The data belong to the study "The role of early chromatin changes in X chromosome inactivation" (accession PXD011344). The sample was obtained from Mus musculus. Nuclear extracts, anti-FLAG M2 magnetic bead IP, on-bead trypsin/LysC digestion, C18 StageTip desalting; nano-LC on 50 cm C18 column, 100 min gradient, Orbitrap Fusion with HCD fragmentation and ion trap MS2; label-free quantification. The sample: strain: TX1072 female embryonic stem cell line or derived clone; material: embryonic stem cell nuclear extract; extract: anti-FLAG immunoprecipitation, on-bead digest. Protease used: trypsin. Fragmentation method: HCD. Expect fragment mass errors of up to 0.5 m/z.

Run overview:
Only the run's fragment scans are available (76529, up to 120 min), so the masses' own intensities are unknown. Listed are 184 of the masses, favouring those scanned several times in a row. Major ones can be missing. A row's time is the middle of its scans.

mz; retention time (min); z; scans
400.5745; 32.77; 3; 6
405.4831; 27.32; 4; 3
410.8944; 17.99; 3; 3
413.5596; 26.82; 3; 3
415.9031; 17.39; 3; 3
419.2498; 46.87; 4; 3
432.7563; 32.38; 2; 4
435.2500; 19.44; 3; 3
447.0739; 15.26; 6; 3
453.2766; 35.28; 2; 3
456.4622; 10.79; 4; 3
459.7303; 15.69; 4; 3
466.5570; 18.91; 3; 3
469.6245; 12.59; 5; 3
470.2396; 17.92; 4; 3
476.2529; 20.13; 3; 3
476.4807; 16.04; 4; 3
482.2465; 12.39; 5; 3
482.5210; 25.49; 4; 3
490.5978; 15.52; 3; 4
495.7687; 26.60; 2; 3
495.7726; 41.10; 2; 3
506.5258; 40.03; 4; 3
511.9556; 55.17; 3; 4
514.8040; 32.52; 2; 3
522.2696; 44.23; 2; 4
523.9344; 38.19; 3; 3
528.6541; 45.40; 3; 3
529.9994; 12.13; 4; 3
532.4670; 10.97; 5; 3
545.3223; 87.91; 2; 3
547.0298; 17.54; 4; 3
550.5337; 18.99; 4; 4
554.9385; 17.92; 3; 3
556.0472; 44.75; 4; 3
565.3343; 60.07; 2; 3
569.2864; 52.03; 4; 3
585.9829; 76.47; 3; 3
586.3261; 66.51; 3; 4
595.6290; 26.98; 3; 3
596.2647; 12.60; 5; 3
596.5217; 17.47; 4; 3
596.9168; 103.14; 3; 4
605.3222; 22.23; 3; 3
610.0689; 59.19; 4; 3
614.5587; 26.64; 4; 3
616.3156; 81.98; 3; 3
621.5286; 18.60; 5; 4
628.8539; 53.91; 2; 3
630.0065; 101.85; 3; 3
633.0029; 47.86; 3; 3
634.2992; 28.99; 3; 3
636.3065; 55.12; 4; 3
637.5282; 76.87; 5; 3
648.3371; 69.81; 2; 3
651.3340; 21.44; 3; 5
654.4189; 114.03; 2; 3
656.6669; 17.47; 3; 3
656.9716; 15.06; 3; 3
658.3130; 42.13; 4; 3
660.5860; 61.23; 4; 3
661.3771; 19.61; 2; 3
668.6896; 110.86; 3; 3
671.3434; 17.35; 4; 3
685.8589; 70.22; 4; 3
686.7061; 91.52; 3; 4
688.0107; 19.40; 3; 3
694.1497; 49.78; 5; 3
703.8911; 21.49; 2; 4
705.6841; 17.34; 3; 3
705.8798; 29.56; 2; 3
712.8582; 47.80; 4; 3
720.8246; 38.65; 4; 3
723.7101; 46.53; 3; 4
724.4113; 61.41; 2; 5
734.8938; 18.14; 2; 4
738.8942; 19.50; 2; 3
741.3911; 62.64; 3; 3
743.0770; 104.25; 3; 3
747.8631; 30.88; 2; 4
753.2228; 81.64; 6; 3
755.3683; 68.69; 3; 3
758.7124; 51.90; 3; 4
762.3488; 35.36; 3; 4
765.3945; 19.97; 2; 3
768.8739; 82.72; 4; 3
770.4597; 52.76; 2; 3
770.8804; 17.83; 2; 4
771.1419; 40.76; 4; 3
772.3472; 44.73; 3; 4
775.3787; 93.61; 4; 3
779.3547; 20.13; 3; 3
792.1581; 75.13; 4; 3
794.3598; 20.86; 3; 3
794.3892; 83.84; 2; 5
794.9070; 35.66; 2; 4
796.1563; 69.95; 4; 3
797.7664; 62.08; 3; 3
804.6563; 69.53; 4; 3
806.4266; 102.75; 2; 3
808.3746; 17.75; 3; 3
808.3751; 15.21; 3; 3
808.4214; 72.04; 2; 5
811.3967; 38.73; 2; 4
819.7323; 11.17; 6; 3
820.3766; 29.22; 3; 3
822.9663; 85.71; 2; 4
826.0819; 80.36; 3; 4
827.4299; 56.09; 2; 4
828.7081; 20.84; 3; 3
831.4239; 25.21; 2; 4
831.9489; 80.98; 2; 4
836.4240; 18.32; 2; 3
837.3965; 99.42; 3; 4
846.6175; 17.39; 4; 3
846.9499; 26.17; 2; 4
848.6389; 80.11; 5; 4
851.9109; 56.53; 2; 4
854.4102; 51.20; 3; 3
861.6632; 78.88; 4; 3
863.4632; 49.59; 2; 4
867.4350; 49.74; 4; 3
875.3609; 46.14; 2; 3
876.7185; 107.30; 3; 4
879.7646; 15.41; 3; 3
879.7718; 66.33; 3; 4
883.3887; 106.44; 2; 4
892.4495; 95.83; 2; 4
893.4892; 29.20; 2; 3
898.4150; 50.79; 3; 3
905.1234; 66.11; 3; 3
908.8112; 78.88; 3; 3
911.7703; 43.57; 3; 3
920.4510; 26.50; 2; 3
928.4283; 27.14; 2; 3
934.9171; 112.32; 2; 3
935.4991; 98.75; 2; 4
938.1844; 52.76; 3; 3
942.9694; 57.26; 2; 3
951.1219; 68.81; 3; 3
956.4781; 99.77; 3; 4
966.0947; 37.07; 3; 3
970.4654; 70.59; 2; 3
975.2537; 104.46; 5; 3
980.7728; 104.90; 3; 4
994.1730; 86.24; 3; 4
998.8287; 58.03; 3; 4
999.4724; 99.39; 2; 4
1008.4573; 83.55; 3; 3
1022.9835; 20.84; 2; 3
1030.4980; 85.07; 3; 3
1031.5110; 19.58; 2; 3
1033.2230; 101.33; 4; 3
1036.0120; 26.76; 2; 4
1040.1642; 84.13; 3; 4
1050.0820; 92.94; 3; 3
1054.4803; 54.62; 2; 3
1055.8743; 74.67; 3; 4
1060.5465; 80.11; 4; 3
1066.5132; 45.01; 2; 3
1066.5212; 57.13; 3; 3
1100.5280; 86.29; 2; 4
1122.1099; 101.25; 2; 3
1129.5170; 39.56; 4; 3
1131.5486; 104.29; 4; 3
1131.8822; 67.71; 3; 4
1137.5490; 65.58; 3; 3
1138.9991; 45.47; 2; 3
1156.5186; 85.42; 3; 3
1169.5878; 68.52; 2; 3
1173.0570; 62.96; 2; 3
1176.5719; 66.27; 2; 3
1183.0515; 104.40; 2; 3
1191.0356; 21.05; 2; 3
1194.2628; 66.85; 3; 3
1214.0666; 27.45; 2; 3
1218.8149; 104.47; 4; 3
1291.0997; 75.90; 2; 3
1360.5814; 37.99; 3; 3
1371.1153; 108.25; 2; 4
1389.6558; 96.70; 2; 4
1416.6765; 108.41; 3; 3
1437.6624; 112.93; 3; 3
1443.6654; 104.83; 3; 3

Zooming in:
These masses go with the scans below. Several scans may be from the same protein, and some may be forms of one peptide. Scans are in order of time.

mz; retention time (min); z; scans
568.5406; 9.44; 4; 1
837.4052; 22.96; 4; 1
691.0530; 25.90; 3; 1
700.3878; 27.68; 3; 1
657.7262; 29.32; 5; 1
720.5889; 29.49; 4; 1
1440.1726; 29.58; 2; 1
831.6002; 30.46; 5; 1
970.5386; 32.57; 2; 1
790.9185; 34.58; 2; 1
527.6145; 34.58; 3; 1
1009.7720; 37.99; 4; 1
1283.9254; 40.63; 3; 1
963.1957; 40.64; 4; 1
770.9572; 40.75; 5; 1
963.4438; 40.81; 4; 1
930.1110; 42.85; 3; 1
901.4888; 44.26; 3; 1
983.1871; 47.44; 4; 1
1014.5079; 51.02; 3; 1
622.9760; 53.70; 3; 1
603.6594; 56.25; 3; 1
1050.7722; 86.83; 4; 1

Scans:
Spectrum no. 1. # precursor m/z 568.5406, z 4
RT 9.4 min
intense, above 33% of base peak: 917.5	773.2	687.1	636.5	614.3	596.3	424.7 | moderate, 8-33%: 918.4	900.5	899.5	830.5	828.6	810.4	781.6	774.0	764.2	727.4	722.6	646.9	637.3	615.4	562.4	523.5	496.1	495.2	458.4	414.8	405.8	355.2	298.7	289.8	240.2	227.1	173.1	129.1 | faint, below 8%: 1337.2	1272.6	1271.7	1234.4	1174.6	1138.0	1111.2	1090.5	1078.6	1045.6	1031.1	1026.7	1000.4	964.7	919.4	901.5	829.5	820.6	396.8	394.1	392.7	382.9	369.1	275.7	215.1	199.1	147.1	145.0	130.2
Fragment assignments: 147.1 (y(1)), 917.5 (y(8)), 1045.6 (y(9)), 523.5 (y(9)++), 1174.6 (y(10)), 1271.7 (y(11)), 636.5 (y(11)++), 424.7 (y(11)+++), 687.1 (y(12)++), 458.4 (y(12)+++), 722.6 (y(13)++), 773.2 (y(14)++), 614.3 (b(6)), 727.4 (b(7)), 828.6 (b(8)), 414.8 (b(8)++), 899.5 (b(9)), 1000.4 (b(10)), 900.5 (y(8)-NH3), 764.2 (y(14)-H2O++), 394.1 (b(4)-H2O), 495.2 (b(5)-H2O), 496.1 (b(5)-NH3), 596.3 (b(6)-H2O), 810.4 (b(8)-H2O), 781.6 (b(15)-H2O++), 129.1 (a(1) or y(1)-H2O), 615.4 (b(6) isotope), 901.5 (y(8)-NH3 isotope), 918.4 (y(8) isotope)
Candidate: RAPSTTITATPEKPQQDNGMK - 99%
Source protein: Protein cordon-bleu (Cobl, Q5NBX1)

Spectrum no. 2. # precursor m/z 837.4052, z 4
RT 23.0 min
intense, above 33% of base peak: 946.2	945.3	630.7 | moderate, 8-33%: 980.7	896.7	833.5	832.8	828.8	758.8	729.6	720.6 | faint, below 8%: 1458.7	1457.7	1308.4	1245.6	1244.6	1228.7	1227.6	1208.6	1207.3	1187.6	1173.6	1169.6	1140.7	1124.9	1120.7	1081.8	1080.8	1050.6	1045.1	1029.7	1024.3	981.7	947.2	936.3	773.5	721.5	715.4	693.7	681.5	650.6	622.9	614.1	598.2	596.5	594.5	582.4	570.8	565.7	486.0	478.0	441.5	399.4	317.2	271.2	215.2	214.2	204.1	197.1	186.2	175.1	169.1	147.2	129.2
Fragment assignments: 147.2 (y(1)), 317.2 (y(3)), 681.5 (y(7)), 1050.6 (y(11)), 1187.6 (y(12)), 594.5 (y(12)++), 896.7 (y(17)++), 945.3 (y(18)++), 630.7 (y(18)+++), 980.7 (y(19)++), 1024.3 (y(20)++), 214.2 (b(2)), 582.4 (b(5)), 1457.7 (b(14)), 729.6 (b(14)++), 129.2 (y(1)-H2O), 1169.6 (y(12)-H2O), 197.1 (b(2)-NH3), 186.2 (a(2)), 720.6 (b(20)+++ or b(14)-H2O++), 832.8 (parent-H2O++++), 1458.7 (b(14) isotope)
Candidate: VNPRDGKDESSNSAPPPWSHHGQALGGSYGLK with an M+1 precursor - 90%; VNPRDGKDESSN(deam)SAPPPWSHHGQALGGSYGLK - 5%
The extra dalton could be deamidation or an isotope peak.
Source protein: Protein cordon-bleu (Cobl, Q5NBX1)

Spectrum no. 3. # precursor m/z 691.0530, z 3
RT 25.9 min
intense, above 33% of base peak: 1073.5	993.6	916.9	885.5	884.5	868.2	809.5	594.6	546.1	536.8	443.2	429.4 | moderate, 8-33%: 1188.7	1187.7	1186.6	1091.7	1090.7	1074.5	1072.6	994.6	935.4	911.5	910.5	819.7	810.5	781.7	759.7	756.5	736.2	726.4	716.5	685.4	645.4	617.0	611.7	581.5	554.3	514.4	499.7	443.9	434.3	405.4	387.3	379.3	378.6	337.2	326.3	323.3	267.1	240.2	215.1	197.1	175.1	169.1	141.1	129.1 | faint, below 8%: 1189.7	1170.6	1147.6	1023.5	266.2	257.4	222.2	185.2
Fragment assignments: 514.4 (y(4)), 809.5 (y(7)), 405.4 (y(7)++), 993.6 (y(9)), 1090.7 (y(10)), 546.1 (y(10)++), 1187.7 (y(11)), 594.6 (y(11)++), 819.7 (y(15)++), 868.2 (y(16)++), 916.9 (y(17)++), 611.7 (y(17)+++), 169.1 (b(2)), 240.2 (b(3)), 337.2 (b(4)), 434.3 (b(5)), 266.2 (b(6)++), 756.5 (b(8)), 884.5 (b(9)), 129.1 (y(1)-H2O), 1072.6 (y(10)-H2O), 1170.6 (y(11)-NH3), 222.2 (b(3)-H2O), 141.1 (a(2)), 685.4 (parent-H2O+++), 810.5 (y(7) isotope), 885.5 (b(9) isotope), 994.6 (y(9) isotope), 1091.7 (y(10) isotope), 1188.7 (y(11) isotope)
Candidate: APAPPPPQQPPPSPVVPNRK - 99%
Source protein: Protein cordon-bleu (Cobl, Q5NBX1)

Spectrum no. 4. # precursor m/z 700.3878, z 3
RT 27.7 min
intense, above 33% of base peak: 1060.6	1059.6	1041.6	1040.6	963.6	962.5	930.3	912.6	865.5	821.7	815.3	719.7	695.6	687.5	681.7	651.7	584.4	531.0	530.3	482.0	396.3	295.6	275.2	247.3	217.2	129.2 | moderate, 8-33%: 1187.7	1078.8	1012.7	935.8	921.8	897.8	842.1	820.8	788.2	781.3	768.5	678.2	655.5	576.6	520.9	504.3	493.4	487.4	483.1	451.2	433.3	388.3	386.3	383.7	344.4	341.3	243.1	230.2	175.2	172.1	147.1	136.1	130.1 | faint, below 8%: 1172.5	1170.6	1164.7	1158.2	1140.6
Fragment assignments: 175.2 (y(1)), 386.3 (y(3)), 243.1 (y(4)++), 584.4 (y(5)), 341.3 (y(6)++), 768.5 (y(7)), 865.5 (y(8)), 433.3 (y(8)++), 962.5 (y(9)), 482.0 (y(9)++), 1059.6 (y(10)), 530.3 (y(10)++), 1187.7 (y(11)), 396.3 (b(4)), 493.4 (b(5)), 247.3 (b(5)++), 295.6 (b(6)++), 687.5 (b(7)), 344.4 (b(7)++), 912.6 (b(9)), 1040.6 (b(10)), 520.9 (b(10)++), 1170.6 (y(11)-NH3), 129.2 (a(1)), 963.6 (y(9) isotope), 1041.6 (b(10) isotope), 1060.6 (y(10) isotope)
Candidate: RAPAPPPPQQPPPSPVVPNR - 99%
Source protein: Protein cordon-bleu (Cobl, Q5NBX1)

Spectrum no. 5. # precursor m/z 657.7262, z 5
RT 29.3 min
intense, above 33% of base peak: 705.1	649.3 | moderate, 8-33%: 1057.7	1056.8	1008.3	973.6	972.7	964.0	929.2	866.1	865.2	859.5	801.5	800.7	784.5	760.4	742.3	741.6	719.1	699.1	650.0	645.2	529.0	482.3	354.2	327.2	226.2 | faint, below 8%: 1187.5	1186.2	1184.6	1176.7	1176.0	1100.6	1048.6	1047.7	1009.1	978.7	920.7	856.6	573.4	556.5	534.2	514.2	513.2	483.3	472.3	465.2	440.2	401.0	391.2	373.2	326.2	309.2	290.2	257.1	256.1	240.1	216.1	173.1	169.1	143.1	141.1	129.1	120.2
Fragment assignments: 401.0 (y(6)++), 465.2 (y(7)++), 719.1 (y(12)++), 929.2 (y(15)++), 972.7 (y(16)++), 1008.3 (y(17)++), 1056.8 (y(18)++), 705.1 (y(18)+++), 143.1 (b(2)), 290.2 (b(3)), 391.2 (b(4)), 373.2 (b(4)-H2O), 472.3 (b(5)-H2O), 573.4 (b(6)-H2O), 800.7 (y(13)++ or y(6)), 865.2 (y(14)++ or y(22)+++), 120.2 (imm(F))
Candidate: AAFTVTTPQQQPASQEYGAHLEEERSRPR - 90%
Source protein: a variant or close relative of Protein cordon-bleu (Cobl, Q5NBX1)

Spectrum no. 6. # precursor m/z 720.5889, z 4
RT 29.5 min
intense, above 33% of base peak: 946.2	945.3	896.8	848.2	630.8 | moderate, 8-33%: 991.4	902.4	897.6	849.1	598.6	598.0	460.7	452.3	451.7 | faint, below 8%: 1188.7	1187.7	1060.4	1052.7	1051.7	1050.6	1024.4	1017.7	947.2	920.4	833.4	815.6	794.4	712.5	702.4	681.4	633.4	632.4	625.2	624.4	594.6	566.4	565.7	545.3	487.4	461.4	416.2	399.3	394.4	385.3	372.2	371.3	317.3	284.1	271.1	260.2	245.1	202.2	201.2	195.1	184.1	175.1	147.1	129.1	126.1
Fragment assignments: 147.1 (y(1)), 317.3 (y(3)), 624.4 (y(6)), 681.4 (y(7)), 794.4 (y(8)), 1050.6 (y(11)), 1187.7 (y(12)), 594.6 (y(12)++), 848.2 (y(16)++), 896.8 (y(17)++), 598.0 (y(17)+++), 945.3 (y(18)++), 630.8 (y(18)+++), 416.2 (b(4)), 545.3 (b(5)), 632.4 (b(6)), 833.4 (b(8)), 920.4 (b(9)), 460.7 (b(9)++), 991.4 (b(10)), 129.1 (y(1)-H2O), 902.4 (b(9)-H2O), 451.7 (b(9)-H2O++), 1051.7 (y(11) isotope), 1188.7 (y(12) isotope)
Candidate: DGKDESSNSAPPPWSHHGQALGGSYGLK - 99%
Source protein: Protein cordon-bleu (Cobl, Q5NBX1)

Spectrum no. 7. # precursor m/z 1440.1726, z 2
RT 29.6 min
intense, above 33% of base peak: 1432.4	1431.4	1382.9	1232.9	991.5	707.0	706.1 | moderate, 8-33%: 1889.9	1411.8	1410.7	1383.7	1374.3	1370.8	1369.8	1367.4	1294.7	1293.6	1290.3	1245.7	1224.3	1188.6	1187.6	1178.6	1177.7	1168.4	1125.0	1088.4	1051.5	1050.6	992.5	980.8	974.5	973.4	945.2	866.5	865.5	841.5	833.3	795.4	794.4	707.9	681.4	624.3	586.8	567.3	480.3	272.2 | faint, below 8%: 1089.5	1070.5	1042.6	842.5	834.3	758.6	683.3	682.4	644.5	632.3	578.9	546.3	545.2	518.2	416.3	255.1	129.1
The same neutral mass as scan 6, at another charge and at about the same time. Shared peaks include that scan's b(8), b(10), y(6), y(7), y(8), y(11), y(12) and y(18)++.
Fragment assignments: 480.3 (y(4)), 567.3 (y(5)), 624.3 (y(6)), 681.4 (y(7)), 794.4 (y(8)), 865.5 (y(9)), 1050.6 (y(11)), 1187.6 (y(12)), 1411.8 (y(14)), 706.1 (y(14)++), 945.2 (y(18)++), 980.8 (y(19)++), 1232.9 (y(24)++), 1290.3 (y(25)++), 1382.9 (y(27)++), 416.3 (b(4)), 545.2 (b(5)), 632.3 (b(6)), 833.3 (b(8)), 991.5 (b(10)), 1088.4 (b(11)), 129.1 (y(1)-H2O), 973.4 (b(10)-H2O), 974.5 (b(10)-NH3), 1070.5 (b(11)-H2O), 1168.4 (y(23)++ or b(12)-NH3), 1431.4 (parent-H2O++), 682.4 (y(7) isotope), 992.5 (b(10) isotope), 1051.5 (y(11) isotope), 1089.5 (b(11) isotope), 1188.6 (y(12) isotope)
Candidate: DGKDESSNSAPPPWSHHGQALGGSYGLK - 99%
Source protein: Protein cordon-bleu (Cobl, Q5NBX1)

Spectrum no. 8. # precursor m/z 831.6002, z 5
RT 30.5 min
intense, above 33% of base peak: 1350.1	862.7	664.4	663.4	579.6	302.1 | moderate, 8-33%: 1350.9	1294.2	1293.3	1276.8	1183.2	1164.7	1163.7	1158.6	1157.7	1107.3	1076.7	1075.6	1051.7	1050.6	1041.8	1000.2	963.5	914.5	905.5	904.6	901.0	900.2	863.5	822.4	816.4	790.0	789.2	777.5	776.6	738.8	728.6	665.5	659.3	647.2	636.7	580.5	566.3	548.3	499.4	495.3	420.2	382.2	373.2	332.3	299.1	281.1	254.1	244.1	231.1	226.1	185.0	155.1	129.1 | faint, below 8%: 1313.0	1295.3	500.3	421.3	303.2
Fragment assignments: 244.1 (y(2)), 495.3 (y(5)), 566.3 (y(6)), 663.4 (y(7)), 332.3 (y(7)++), 776.6 (y(8)), 904.6 (y(9)), 1157.7 (y(12)), 579.6 (y(12)++), 728.6 (y(15)++), 1107.3 (y(32)+++), 231.1 (b(2)), 302.1 (b(3)), 373.2 (b(4)), 1050.6 (b(10)), 1293.3 (b(24)++), 862.7 (b(24)+++), 1350.1 (b(25)++), 129.1 (y(1)-H2O), 226.1 (y(2)-H2O), 420.2 (y(4)-H2O), 548.3 (y(6)-H2O), 816.4 (b(8)-H2O), 1183.2 (b(22)-H2O++), 664.4 (y(7) isotope), 777.5 (y(8) isotope), 1158.6 (y(12) isotope)
Candidate: DDAAPNLHSEARQHEHGTNQSSVCLPSNPGVQLPAGGHPK with an M+1 precursor - 60%; DDAAPNLHSEARQ(deam)HEHGTNQSSVCLPSNPGVQLPAGGHPK - 10%; DDAAPN(deam)LHSEARQHEHGTNQSSVCLPSNPGVQLPAGGHPK - 5%; none of these - 25%
Source protein: Protein cordon-bleu (Cobl, Q5NBX1), if the peptide is right

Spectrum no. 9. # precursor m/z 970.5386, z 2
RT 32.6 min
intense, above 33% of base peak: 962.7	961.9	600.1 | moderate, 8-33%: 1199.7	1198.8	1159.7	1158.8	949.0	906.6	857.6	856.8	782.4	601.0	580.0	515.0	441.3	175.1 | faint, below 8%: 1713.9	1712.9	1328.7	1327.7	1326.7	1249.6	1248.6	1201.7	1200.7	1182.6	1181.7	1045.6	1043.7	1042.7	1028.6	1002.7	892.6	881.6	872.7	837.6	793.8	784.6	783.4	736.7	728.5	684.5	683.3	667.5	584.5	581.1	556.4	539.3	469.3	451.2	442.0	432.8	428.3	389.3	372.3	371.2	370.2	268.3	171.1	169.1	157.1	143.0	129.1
Fragment assignments: 175.1 (y(1)), 556.4 (y(4)), 684.5 (y(5)), 1045.6 (y(8)), 1158.8 (y(9)), 580.0 (y(9)++), 736.7 (y(12)++), 793.8 (y(13)++), 872.7 (y(15)++), 268.3 (b(3)), 469.3 (b(5)), 782.4 (b(8)), 157.1 (y(1)-H2O), 539.3 (y(4)-NH3), 1028.6 (y(8)-NH3), 451.2 (b(5)-H2O), 169.1 (a(2)), 441.3 (y(3)-H2O or a(5)), 961.9 (parent-H2O++), 783.4 (b(8) isotope), 1159.7 (y(9) isotope)
Candidate: VPASNPTDITFLKPQRR - 99%
Source protein: Protein cordon-bleu (Cobl, Q5NBX1)

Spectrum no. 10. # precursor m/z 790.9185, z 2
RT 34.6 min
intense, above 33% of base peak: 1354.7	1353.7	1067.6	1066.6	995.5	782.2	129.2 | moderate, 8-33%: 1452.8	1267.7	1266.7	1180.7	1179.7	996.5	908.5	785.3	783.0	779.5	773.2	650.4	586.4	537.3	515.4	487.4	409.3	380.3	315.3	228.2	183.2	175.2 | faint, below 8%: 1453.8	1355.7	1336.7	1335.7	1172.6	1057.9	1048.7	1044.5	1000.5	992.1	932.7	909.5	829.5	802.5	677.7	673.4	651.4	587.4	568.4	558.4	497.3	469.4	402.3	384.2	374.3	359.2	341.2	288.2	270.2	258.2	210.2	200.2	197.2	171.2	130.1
Fragment assignments: 175.2 (y(1)), 409.3 (y(3)), 537.3 (y(4)), 650.4 (y(5)), 779.5 (y(6)), 908.5 (y(7)), 995.5 (y(8)), 1066.6 (y(9)), 1179.7 (y(10)), 1266.7 (y(11)), 1353.7 (y(12)), 1452.8 (y(13)), 228.2 (b(2)), 315.3 (b(3)), 402.3 (b(4)), 515.4 (b(5)), 586.4 (b(6)), 673.4 (b(7)), 802.5 (b(8)), 1044.5 (b(10)), 1172.6 (b(11)), 1048.7 (y(9)-H2O), 1335.7 (y(12)-H2O), 210.2 (b(2)-H2O), 384.2 (b(4)-H2O), 497.3 (b(5)-H2O), 568.4 (b(6)-H2O), 200.2 (a(2)), 374.3 (a(4)), 487.4 (a(5)), 558.4 (a(6)), 782.2 (parent-H2O++), 587.4 (b(6) isotope), 651.4 (y(5) isotope), 909.5 (y(7) isotope), 996.5 (y(8) isotope), 1067.6 (y(9) isotope), 1180.7 (y(10) isotope), 1267.7 (y(11) isotope), 1354.7 (y(12) isotope), 1453.8 (y(13) isotope)
Candidate: KVSSLASEELQSFR - 99%
Source protein: Protein cordon-bleu (Cobl, Q5NBX1)

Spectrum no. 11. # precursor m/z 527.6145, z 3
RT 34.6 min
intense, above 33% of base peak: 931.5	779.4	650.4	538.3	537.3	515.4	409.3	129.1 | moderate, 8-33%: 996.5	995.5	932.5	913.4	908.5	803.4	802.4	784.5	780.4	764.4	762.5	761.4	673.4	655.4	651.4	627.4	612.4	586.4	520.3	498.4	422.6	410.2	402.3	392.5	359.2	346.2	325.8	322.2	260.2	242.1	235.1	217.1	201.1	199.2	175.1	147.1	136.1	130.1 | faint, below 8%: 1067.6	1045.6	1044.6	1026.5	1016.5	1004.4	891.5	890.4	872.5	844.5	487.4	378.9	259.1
The same neutral mass as scan 10, at another charge and at about the same time. Shared peaks include scan 10's b(10), y(1), y(3), y(4), y(5), y(6), y(7) and y(8).
Fragment assignments: 175.1 (y(1)), 322.2 (y(2)), 409.3 (y(3)), 537.3 (y(4)), 650.4 (y(5)), 325.8 (y(5)++), 779.4 (y(6)), 908.5 (y(7)), 995.5 (y(8)), 498.4 (y(8)++), 402.3 (b(4)), 515.4 (b(5)), 586.4 (b(6)), 673.4 (b(7)), 802.4 (b(8)), 931.5 (b(9)), 1044.6 (b(10)), 520.3 (y(4)-NH3), 761.4 (y(6)-H2O), 890.4 (y(7)-H2O), 655.4 (b(7)-H2O), 784.5 (b(8)-H2O), 487.4 (a(5)), 410.2 (y(3) isotope), 538.3 (y(4) isotope), 651.4 (y(5) isotope), 780.4 (y(6) isotope), 803.4 (b(8) isotope), 932.5 (b(9) isotope), 996.5 (y(8) isotope), 1045.6 (b(10) isotope)
Candidate: KVSSLASEELQSFR - 99%
Source protein: Protein cordon-bleu (Cobl, Q5NBX1)

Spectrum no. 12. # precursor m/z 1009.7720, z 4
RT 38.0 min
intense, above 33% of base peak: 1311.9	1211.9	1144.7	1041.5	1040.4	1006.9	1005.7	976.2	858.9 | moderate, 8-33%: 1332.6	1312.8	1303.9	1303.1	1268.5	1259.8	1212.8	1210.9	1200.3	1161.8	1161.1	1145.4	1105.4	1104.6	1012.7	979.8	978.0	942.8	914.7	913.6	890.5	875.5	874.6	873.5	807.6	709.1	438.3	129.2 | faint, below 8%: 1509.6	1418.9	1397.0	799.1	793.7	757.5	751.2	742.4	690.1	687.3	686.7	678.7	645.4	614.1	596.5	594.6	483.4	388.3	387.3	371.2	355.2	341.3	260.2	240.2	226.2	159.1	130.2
Fragment assignments: 341.3 (y(3)), 438.3 (y(4)), 594.6 (y(5)), 757.5 (y(6)), 913.6 (y(8)), 1012.7 (y(9)), 1418.9 (y(13)), 1040.4 (y(18)++), 1104.6 (y(19)++), 1161.1 (y(20)++), 1211.9 (y(21)++), 1268.5 (y(22)++), 1332.6 (y(23)++), 1397.0 (y(24)++), 1509.6 (y(26)++), 1303.1 (y(33)+++), 260.2 (b(2)), 388.3 (b(3)), 645.4 (b(5)), 890.5 (b(7)), 751.2 (b(12)++), 807.6 (b(13)++), 942.8 (b(23)+++), 1200.3 (b(30)+++), 129.2 (y(1)-H2O), 226.2 (y(2)-H2O), 371.2 (b(3)-NH3), 873.5 (b(21)+++ or b(7)-NH3), 1210.9 (y(11) or y(31)-H2O+++)
Candidate: KMQQENMKPQEQLTLEPYERDHAVVVGVYRPPPK with an M+1 precursor - 85%; none of these - 15%
Source protein: rRNA 2'-O-methyltransferase fibrillarin (Fbl, P35550)

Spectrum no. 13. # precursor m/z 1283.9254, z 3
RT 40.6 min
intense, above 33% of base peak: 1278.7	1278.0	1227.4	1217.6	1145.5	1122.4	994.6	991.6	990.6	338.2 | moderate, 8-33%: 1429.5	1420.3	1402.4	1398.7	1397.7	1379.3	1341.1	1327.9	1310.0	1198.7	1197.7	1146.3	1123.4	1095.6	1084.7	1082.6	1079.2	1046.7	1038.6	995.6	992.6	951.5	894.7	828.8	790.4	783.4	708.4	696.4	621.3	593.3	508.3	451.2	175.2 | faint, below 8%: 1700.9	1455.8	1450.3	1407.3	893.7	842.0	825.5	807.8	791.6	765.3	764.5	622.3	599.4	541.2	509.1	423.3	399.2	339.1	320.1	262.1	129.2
Fragment assignments: 175.2 (y(1)), 262.1 (y(2)), 399.2 (y(3)), 599.4 (y(5)), 696.4 (y(6)), 783.4 (y(7)), 994.6 (y(9)), 1095.6 (y(10)), 1455.8 (y(14)), 842.0 (y(16)++), 1079.2 (y(22)++), 1227.4 (y(25)++), 1450.3 (y(29)++), 338.2 (b(3)), 451.2 (b(4)), 508.3 (b(5)), 621.3 (b(6)), 708.4 (b(7)), 951.5 (b(10)), 1038.6 (b(11)), 1397.7 (b(14)), 1327.9 (b(28)++), 320.1 (b(3)-H2O), 423.3 (a(4)), 593.3 (a(6)), 1084.7 (b(23)++ or b(34)+++), 1217.6 (y(37)+++ or b(26)-H2O++), 509.1 (b(5) isotope), 622.3 (b(6) isotope), 995.6 (y(9) isotope)
Candidate: AEHLGLSGADSDEDPAKSASGGDLNGCVTTPNSPSLHSR - 99%
Source protein: Protein cordon-bleu (Cobl, Q5NBX1)

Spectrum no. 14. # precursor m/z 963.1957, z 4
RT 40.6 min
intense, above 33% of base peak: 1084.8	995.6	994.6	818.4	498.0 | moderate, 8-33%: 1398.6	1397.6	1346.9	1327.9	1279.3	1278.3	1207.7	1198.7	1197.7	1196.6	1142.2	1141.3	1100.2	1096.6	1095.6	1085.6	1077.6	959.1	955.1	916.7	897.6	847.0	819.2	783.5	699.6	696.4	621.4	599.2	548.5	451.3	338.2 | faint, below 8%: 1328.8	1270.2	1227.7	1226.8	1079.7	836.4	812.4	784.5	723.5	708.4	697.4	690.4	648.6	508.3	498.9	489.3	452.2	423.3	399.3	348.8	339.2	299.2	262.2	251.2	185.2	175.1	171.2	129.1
The same neutral mass as scan 13, in a different charge state and at about the same time. Recurring here: scan 13's b(14), b(28)++, y(1), y(2), y(3), y(6), y(9) and y(10).
Fragment assignments: 175.1 (y(1)), 262.2 (y(2)), 399.3 (y(3)), 696.4 (y(6)), 348.8 (y(6)++), 897.6 (y(8)), 994.6 (y(9)), 498.0 (y(9)++), 1095.6 (y(10)), 548.5 (y(10)++), 1196.6 (y(11)), 648.6 (y(12)++), 338.2 (b(3)), 451.3 (b(4)), 508.3 (b(5)), 621.4 (b(6)), 708.4 (b(7)), 836.4 (b(9)), 1397.6 (b(14)), 699.6 (b(14)++), 1141.3 (b(24)++), 1226.8 (b(26)++), 1278.3 (b(27)++), 1327.9 (b(28)++), 1077.6 (y(10)-H2O), 690.4 (b(7)-H2O), 423.3 (a(4)), 599.2 (y(11)++ or y(5)), 783.5 (y(7) or b(16)++), 1084.8 (b(23)++ or b(34)+++), 959.1 (parent-H2O++++), 452.2 (b(4) isotope), 697.4 (y(6) isotope), 995.6 (y(9) isotope), 1096.6 (y(10) isotope), 1197.7 (y(11) isotope), 1398.6 (b(14) isotope)
Candidate: AEHLGLSGADSDEDPAKSASGGDLNGCVTTPNSPSLHSR - 99%
Source protein: Protein cordon-bleu (Cobl, Q5NBX1)

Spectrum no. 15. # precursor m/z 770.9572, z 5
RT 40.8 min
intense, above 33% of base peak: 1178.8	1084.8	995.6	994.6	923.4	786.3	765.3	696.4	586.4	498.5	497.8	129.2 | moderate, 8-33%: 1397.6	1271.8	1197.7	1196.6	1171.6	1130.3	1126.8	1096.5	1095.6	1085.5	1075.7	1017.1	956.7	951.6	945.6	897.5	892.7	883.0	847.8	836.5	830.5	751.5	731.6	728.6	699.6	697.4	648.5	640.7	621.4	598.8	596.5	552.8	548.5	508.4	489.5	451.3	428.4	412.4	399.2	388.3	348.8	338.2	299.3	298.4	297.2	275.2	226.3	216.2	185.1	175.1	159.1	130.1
Against scan 13, this peptide measures about 1.00 Da heavier. Recurring here: scan 13's b(6), b(10), b(14), y(1), y(3), y(6), y(9) and y(10).
Fragment assignments: 175.1 (y(1)), 399.2 (y(3)), 696.4 (y(6)), 348.8 (y(6)++), 897.5 (y(8)), 994.6 (y(9)), 497.8 (y(9)++), 1095.6 (y(10)), 548.5 (y(10)++), 1196.6 (y(11)), 648.5 (y(12)++), 728.6 (y(14)++), 338.2 (b(3)), 451.3 (b(4)), 226.3 (b(4)++), 508.4 (b(5)), 621.4 (b(6)), 765.3 (b(8)), 836.5 (b(9)), 951.6 (b(10)), 1397.6 (b(14)), 1084.8 (b(23)++), 1075.7 (b(23)-H2O++), 786.3 (y(15)++ or y(24)+++), 697.4 (y(6) isotope), 995.6 (y(9) isotope), 1096.5 (y(10) isotope), 1197.7 (y(11) isotope)
Candidate: AEHLGLSGADSDEDPAKSASGGDLN(deam)GCVTTPNSPSLHSR - 55%; AEHLGLSGADSDEDPAKSASGGDLNGCVTTPNSPSLHSR with an M+1 precursor - 35%
The extra dalton could be deamidation or an isotope peak.
Source protein: Protein cordon-bleu (Cobl, Q5NBX1)

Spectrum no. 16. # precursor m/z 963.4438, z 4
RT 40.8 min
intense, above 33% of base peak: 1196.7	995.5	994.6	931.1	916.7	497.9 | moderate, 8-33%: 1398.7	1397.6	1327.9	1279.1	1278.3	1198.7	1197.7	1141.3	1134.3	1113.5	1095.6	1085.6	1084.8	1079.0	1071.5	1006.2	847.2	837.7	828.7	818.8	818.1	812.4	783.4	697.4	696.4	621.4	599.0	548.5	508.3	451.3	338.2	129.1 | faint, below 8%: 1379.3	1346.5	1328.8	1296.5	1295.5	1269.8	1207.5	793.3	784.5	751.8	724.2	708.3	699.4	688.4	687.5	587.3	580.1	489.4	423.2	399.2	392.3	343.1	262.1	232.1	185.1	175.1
Fragment assignments: 175.1 (y(1)), 262.1 (y(2)), 399.2 (y(3)), 696.4 (y(6)), 783.4 (y(7)), 392.3 (y(7)++), 994.6 (y(9)), 497.9 (y(9)++), 1095.6 (y(10)), 548.5 (y(10)++), 1196.7 (y(11)), 599.0 (y(11)++), 1398.7 (y(13)), 1079.0 (y(22)++), 338.2 (b(3)), 451.3 (b(4)), 508.3 (b(5)), 621.4 (b(6)), 708.3 (b(7)), 1397.6 (b(14)), 699.4 (b(14)++), 1141.3 (b(24)++), 818.1 (b(26)+++), 1278.3 (b(27)++), 1327.9 (b(28)++), 423.2 (a(4)), 1084.8 (b(23)++ or b(34)+++), 1134.3 (y(23)-H2O++ or y(35)+++), 784.5 (y(7) isotope), 995.5 (y(9) isotope), 1197.7 (y(11) isotope)
Candidate: AEHLGLSGADSDEDPAKSASGGDLNGCVTTPNSPSLHSR with an M+1 precursor - 50%; AEHLGLSGADSDEDPAKSASGGDLN(deam)GCVTTPNSPSLHSR - 20%; none of these - 30%
The extra dalton could be deamidation or an isotope peak.
Source protein: Protein cordon-bleu (Cobl, Q5NBX1), if the peptide is right

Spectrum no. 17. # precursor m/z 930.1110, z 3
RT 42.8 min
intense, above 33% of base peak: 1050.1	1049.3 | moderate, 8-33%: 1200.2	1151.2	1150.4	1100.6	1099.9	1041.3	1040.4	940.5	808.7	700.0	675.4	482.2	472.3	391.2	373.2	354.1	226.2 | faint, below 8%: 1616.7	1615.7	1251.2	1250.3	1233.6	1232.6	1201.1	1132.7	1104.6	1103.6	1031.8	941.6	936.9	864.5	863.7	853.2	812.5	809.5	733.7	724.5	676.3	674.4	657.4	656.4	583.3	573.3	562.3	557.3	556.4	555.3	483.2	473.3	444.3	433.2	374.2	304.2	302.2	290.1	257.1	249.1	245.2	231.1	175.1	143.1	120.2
Against scan 5, this peptide measures about 496.28 Da lighter. Recurring here: scan 5's b(2), b(3) and b(4). Moved by the same mass, divided by the ion's charge: that scan's y(16)++ to 724.5 (y(12)++ here), y(18)++ to 808.7 (y(14)++ here).
Fragment assignments: 175.1 (y(1)), 304.2 (y(2)), 433.2 (y(3)), 562.3 (y(4)), 675.4 (y(5)), 812.5 (y(6)), 940.5 (y(8)), 1103.6 (y(9)), 1232.6 (y(10)), 724.5 (y(12)++), 1615.7 (y(14)), 808.7 (y(14)++), 1049.3 (y(18)++), 700.0 (y(18)+++), 1099.9 (y(19)++), 1150.4 (y(20)++), 1250.3 (y(22)++), 143.1 (b(2)), 290.1 (b(3)), 391.2 (b(4)), 373.2 (b(4)-H2O), 472.3 (b(5)-H2O), 573.3 (b(6)-H2O), 674.4 (b(7)-H2O), 1040.4 (y(18)-H2O++ or y(18)-NH3++), 120.2 (imm(F)), 374.2 (b(4)-H2O isotope), 473.3 (b(5)-H2O isotope), 676.3 (y(5) isotope), 941.6 (y(8) isotope), 1104.6 (y(9) isotope), 1233.6 (y(10) isotope)
Candidate: AAFTVTTPQQQPASQEYGAHLEEER - 99%
Source protein: Protein cordon-bleu (Cobl, Q5NBX1)

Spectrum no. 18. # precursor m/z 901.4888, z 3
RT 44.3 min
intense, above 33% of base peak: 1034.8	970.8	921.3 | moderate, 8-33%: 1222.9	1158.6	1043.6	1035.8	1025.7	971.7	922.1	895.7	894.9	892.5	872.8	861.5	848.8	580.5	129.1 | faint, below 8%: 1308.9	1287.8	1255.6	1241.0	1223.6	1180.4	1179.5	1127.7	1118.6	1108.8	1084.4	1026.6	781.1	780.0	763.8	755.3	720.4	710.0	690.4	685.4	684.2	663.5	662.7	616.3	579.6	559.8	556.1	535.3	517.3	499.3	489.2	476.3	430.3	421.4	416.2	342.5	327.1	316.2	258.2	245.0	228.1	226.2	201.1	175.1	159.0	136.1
Fragment assignments: 175.1 (y(1)), 1158.6 (y(9)), 872.8 (y(15)++), 921.3 (y(16)++), 970.8 (y(17)++), 1034.8 (y(18)++), 1084.4 (y(19)++), 1127.7 (y(20)++), 1222.9 (y(22)++), 848.8 (y(23)+++), 159.0 (b(2)), 258.2 (b(3)), 535.3 (b(6)), 861.5 (b(9)), 1025.7 (y(18)-H2O++), 327.1 (b(4)-H2O), 430.3 (b(5)-H2O), 517.3 (b(6)-H2O)
Candidate: SAVSCSVKVPASNPTDITFLKPQRR with an M+1 precursor - 98%
Source protein: Protein cordon-bleu (Cobl, Q5NBX1)

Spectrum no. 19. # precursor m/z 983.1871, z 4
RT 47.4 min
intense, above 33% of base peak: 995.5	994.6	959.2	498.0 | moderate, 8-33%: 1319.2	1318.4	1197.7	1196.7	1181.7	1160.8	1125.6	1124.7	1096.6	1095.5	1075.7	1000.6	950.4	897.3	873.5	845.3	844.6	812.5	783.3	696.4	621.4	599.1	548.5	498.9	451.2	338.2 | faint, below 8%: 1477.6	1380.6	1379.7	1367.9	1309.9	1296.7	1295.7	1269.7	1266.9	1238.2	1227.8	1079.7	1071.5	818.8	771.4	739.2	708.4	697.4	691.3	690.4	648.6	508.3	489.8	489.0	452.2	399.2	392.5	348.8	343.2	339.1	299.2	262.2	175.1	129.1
Against scan 13, this peptide measures about 79.96 Da heavier. The peaks in common include scan 13's b(7), y(1), y(2), y(3), y(6), y(7), y(9) and y(10). Shifted by that mass, divided by the ion's charge: scan 13's b(14) to 1477.6, b(28)++ to 1367.9.
Fragment assignments: 175.1 (y(1)), 262.2 (y(2)), 399.2 (y(3)), 696.4 (y(6)), 348.8 (y(6)++), 783.3 (y(7)), 897.3 (y(8)), 994.6 (y(9)), 498.0 (y(9)++), 1095.5 (y(10)), 548.5 (y(10)++), 1196.7 (y(11)), 1295.7 (y(12)), 1160.8 (y(35)+++), 338.2 (b(3)), 451.2 (b(4)), 508.3 (b(5)), 621.4 (b(6)), 708.4 (b(7)), 1477.6 (b(14)), 1124.7 (b(23)++), 1367.9 (b(28)++), 1379.7 (b(14)-H3PO4), 1075.7 (b(23)-H3PO4++), 599.1 (y(11)++ or y(5)), 1318.4 (b(27)++ or b(28)-H3PO4++), 697.4 (y(6) isotope), 995.5 (y(9) isotope), 1096.6 (y(10) isotope), 1197.7 (y(11) isotope), 1296.7 (y(12) isotope), 1380.6 (b(14)-H3PO4 isotope)
Candidate: AEHLGLSGADS(ph)DEDPAKSASGGDLNGCVTTPNSPSLHSR - 50%; AEHLGLS(ph)GADSDEDPAKSASGGDLNGCVTTPNSPSLHSR - 20%; AEHLGLSGADSDEDPAKS(ph)ASGGDLNGCVTTPNSPSLHSR - 15%; AEHLGLSGADSDEDPAKSAS(ph)GGDLNGCVTTPNSPSLHSR - 10%
The site of the modification is ambiguous.
Source protein: Protein cordon-bleu (Cobl, Q5NBX1)

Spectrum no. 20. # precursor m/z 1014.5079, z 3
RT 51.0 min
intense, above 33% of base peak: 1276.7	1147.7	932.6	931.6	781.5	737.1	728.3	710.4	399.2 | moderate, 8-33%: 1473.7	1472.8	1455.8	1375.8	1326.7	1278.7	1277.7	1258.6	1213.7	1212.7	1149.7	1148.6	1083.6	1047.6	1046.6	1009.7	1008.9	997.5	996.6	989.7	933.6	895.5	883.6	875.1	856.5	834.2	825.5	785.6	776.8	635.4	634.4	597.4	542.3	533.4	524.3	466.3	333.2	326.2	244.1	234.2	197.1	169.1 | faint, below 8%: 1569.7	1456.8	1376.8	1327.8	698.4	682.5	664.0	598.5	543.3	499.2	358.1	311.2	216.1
Fragment assignments: 234.2 (y(2)), 333.2 (y(3)), 533.4 (y(5)), 634.4 (y(6)), 931.6 (y(9)), 466.3 (y(9)++), 1046.6 (y(10)), 1147.7 (y(11)), 1276.7 (y(12)), 1375.8 (y(13)), 1472.8 (y(14)), 737.1 (y(14)++), 399.2 (b(3)), 597.4 (b(5)), 710.4 (b(6)), 781.5 (b(7)), 895.5 (b(8)), 996.6 (b(9)), 499.2 (b(9)++), 1083.6 (b(10)), 542.3 (b(10)++), 1212.7 (b(11)), 1326.7 (b(12)), 664.0 (b(12)++), 1455.8 (b(13)), 1569.7 (b(14)), 785.6 (b(14)++), 834.2 (b(15)++), 883.6 (b(16)++), 216.1 (y(2)-H2O), 1258.6 (y(12)-H2O), 989.7 (b(18)-H2O++), 682.5 (a(6)), 728.3 (b(13)++ or y(14)-H2O++), 1008.9 (parent-H2O+++), 598.5 (b(5) isotope), 635.4 (y(6) isotope), 932.6 (y(9) isotope), 1047.6 (y(10) isotope), 1148.6 (y(11) isotope), 1213.7 (b(11) isotope), 1277.7 (y(12) isotope), 1327.8 (b(12) isotope), 1376.8 (y(13) isotope), 1456.8 (b(13) isotope), 1473.7 (y(14) isotope)
Candidate: RNQPTLANTSENENPVETDPTVTSLVSK - 99%
Source protein: Protein cordon-bleu (Cobl, Q5NBX1)

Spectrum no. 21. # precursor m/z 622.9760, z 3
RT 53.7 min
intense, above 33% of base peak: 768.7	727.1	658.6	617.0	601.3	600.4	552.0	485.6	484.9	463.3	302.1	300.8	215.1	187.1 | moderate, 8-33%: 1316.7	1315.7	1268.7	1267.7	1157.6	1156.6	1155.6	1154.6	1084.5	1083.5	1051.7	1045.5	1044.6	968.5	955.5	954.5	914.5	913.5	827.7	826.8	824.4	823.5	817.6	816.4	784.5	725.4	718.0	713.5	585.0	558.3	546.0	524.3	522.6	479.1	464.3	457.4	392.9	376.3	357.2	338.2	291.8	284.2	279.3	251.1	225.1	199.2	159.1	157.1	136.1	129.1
Fragment assignments: 376.3 (y(4)), 463.3 (y(5)), 600.4 (y(6)), 300.8 (y(6)++), 713.5 (y(7)), 357.2 (y(7)++), 784.5 (y(8)), 392.9 (y(8)++), 913.5 (y(9)), 457.4 (y(9)++), 1044.6 (y(10)), 1315.7 (y(13)), 658.6 (y(13)++), 727.1 (y(14)++), 484.9 (y(14)+++), 552.0 (y(16)+++), 585.0 (y(17)+++), 215.1 (b(2)), 302.1 (b(3)), 823.5 (b(8)), 954.5 (b(9)), 1083.5 (b(10)), 1154.6 (b(11)), 1267.7 (b(12)), 157.1 (y(1)-H2O), 718.0 (y(14)-H2O++), 284.2 (b(3)-H2O), 187.1 (a(2)), 524.3 (a(5)), 522.6 (y(10)++ or y(15)+++), 617.0 (parent-H2O+++), 464.3 (y(5) isotope), 601.3 (y(6) isotope), 824.4 (b(8) isotope), 914.5 (y(9) isotope), 955.5 (b(9) isotope), 1045.5 (y(10) isotope), 1084.5 (b(10) isotope), 1155.6 (b(11) isotope), 1268.7 (b(12) isotope), 1316.7 (y(13) isotope)
Candidate: DVSLHSALMEAIHSSGGR - 99%
Source protein: Protein cordon-bleu (Cobl, Q5NBX1)

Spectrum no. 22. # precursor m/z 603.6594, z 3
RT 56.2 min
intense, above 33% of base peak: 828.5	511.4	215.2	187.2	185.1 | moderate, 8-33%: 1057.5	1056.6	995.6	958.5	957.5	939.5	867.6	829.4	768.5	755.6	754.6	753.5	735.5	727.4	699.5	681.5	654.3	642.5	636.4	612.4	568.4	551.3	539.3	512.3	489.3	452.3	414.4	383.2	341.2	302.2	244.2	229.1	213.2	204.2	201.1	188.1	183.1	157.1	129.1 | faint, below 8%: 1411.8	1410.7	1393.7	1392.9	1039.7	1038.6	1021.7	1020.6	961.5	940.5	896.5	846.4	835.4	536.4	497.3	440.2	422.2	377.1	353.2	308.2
Fragment assignments: 204.2 (y(2)), 414.4 (y(4)), 511.4 (y(5)), 612.4 (y(6)), 727.4 (y(7)), 828.5 (y(8)), 957.5 (y(9)), 1056.6 (y(10)), 1410.7 (y(14)), 754.6 (y(15)++), 215.2 (b(2)), 302.2 (b(3)), 654.3 (b(7)), 753.5 (b(8)), 129.1 (y(1)-H2O), 939.5 (y(9)-H2O), 1038.6 (y(10)-H2O), 636.4 (b(7)-H2O), 735.5 (b(8)-H2O), 187.2 (a(2)), 512.3 (y(5) isotope), 829.4 (y(8) isotope), 958.5 (y(9) isotope), 1039.7 (y(10)-H2O isotope), 1411.8 (y(14) isotope)
Candidate: TISPPSAVVETDTPPIGK - 99%
Source protein: Protein cordon-bleu (Cobl, Q5NBX1)

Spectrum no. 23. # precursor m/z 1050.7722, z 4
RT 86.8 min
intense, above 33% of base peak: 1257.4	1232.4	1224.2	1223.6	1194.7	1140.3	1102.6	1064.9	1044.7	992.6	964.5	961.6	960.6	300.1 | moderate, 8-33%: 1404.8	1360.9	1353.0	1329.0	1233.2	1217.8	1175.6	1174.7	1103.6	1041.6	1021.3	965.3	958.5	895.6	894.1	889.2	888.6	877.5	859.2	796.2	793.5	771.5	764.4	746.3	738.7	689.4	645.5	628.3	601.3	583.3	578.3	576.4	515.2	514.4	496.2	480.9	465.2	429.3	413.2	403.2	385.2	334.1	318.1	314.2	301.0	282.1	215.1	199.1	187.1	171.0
Fragment assignments: 429.3 (y(4)), 215.1 (y(4)++), 576.4 (y(5)), 689.4 (y(6)), 960.6 (y(9)), 480.9 (y(9)++), 1174.7 (y(11)), 645.5 (y(12)++), 1404.8 (y(13)), 888.6 (y(17)++), 1140.3 (y(22)++), 1232.4 (y(24)++), 1360.9 (y(26)++), 1064.9 (y(30)+++), 1102.6 (y(31)+++), 1194.7 (y(33)+++), 1223.6 (y(34)+++), 1257.4 (y(35)+++), 318.1 (b(3)), 895.6 (b(8)), 199.1 (b(2)-H2O), 300.1 (b(3)-H2O), 413.2 (b(4)-H2O), 601.3 (b(6)-H2O), 764.4 (b(7)-H2O), 877.5 (b(8)-H2O), 961.6 (y(9) isotope), 1175.6 (y(11) isotope)
Candidate: ESTLTSYIILQTEEKPSSLSTDGQDADDTLPSSIFGPKK with an M+1 precursor - 45%; ESTLTSYIILQ(deam)TEEKPSSLSTDGQDADDTLPSSIFGPKK - 30%; ESTLTSYIILQTEEKPSSLSTDGQ(deam)DADDTLPSSIFGPKK - 5%; none of these - 20%
Source protein: Protein cordon-bleu (Cobl, Q5NBX1), if the peptide is right

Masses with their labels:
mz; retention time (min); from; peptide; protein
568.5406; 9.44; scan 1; RAPSTTITATPEKPQQDNGMK; Cobl
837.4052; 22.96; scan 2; VNPRDGKDESSNSAPPPWSHHGQALGGSYGLK with an M+1 precursor; Cobl
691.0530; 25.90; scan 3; APAPPPPQQPPPSPVVPNRK; Cobl
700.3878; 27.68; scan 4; RAPAPPPPQQPPPSPVVPNR; Cobl
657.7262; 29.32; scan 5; AAFTVTTPQQQPASQEYGAHLEEERSRPR; a variant or close relative of Cobl
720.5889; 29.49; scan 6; DGKDESSNSAPPPWSHHGQALGGSYGLK; Cobl
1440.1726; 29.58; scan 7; DGKDESSNSAPPPWSHHGQALGGSYGLK; Cobl
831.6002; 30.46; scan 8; DDAAPNLHSEARQHEHGTNQSSVCLPSNPGVQLPAGGHPK with an M+1 precursor (uncertain); Cobl, if the peptide is right
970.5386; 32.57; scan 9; VPASNPTDITFLKPQRR; Cobl
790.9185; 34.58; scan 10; KVSSLASEELQSFR; Cobl
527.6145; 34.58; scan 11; KVSSLASEELQSFR; Cobl
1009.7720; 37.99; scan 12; KMQQENMKPQEQLTLEPYERDHAVVVGVYRPPPK with an M+1 precursor; Fbl
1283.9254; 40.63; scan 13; AEHLGLSGADSDEDPAKSASGGDLNGCVTTPNSPSLHSR; Cobl
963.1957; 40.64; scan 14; AEHLGLSGADSDEDPAKSASGGDLNGCVTTPNSPSLHSR; Cobl
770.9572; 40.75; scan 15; AEHLGLSGADSDEDPAKSASGGDLN(deam)GCVTTPNSPSLHSR (uncertain); Cobl
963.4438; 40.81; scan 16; AEHLGLSGADSDEDPAKSASGGDLNGCVTTPNSPSLHSR with an M+1 precursor (only a guess); Cobl, if the peptide is right
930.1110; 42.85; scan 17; AAFTVTTPQQQPASQEYGAHLEEER; Cobl
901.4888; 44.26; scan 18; SAVSCSVKVPASNPTDITFLKPQRR with an M+1 precursor; Cobl
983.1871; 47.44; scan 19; AEHLGLSGADS(ph)DEDPAKSASGGDLNGCVTTPNSPSLHSR (site uncertain); Cobl
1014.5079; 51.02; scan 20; RNQPTLANTSENENPVETDPTVTSLVSK; Cobl
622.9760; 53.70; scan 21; DVSLHSALMEAIHSSGGR; Cobl
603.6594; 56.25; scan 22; TISPPSAVVETDTPPIGK; Cobl
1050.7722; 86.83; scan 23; ESTLTSYIILQTEEKPSSLSTDGQDADDTLPSSIFGPKK with an M+1 precursor (only a guess); Cobl, if the peptide is right

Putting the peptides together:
- Scans 1, 2, 3, 4, 5, 6, 7, 9, 10, 11, 13, 14, 15, 17, 18, 19, 20, 21 and 22: 14 peptides of Protein cordon-bleu (Cobl, Q5NBX1) or of its close relatives. Scans 8, 16 and 23 may belong here too.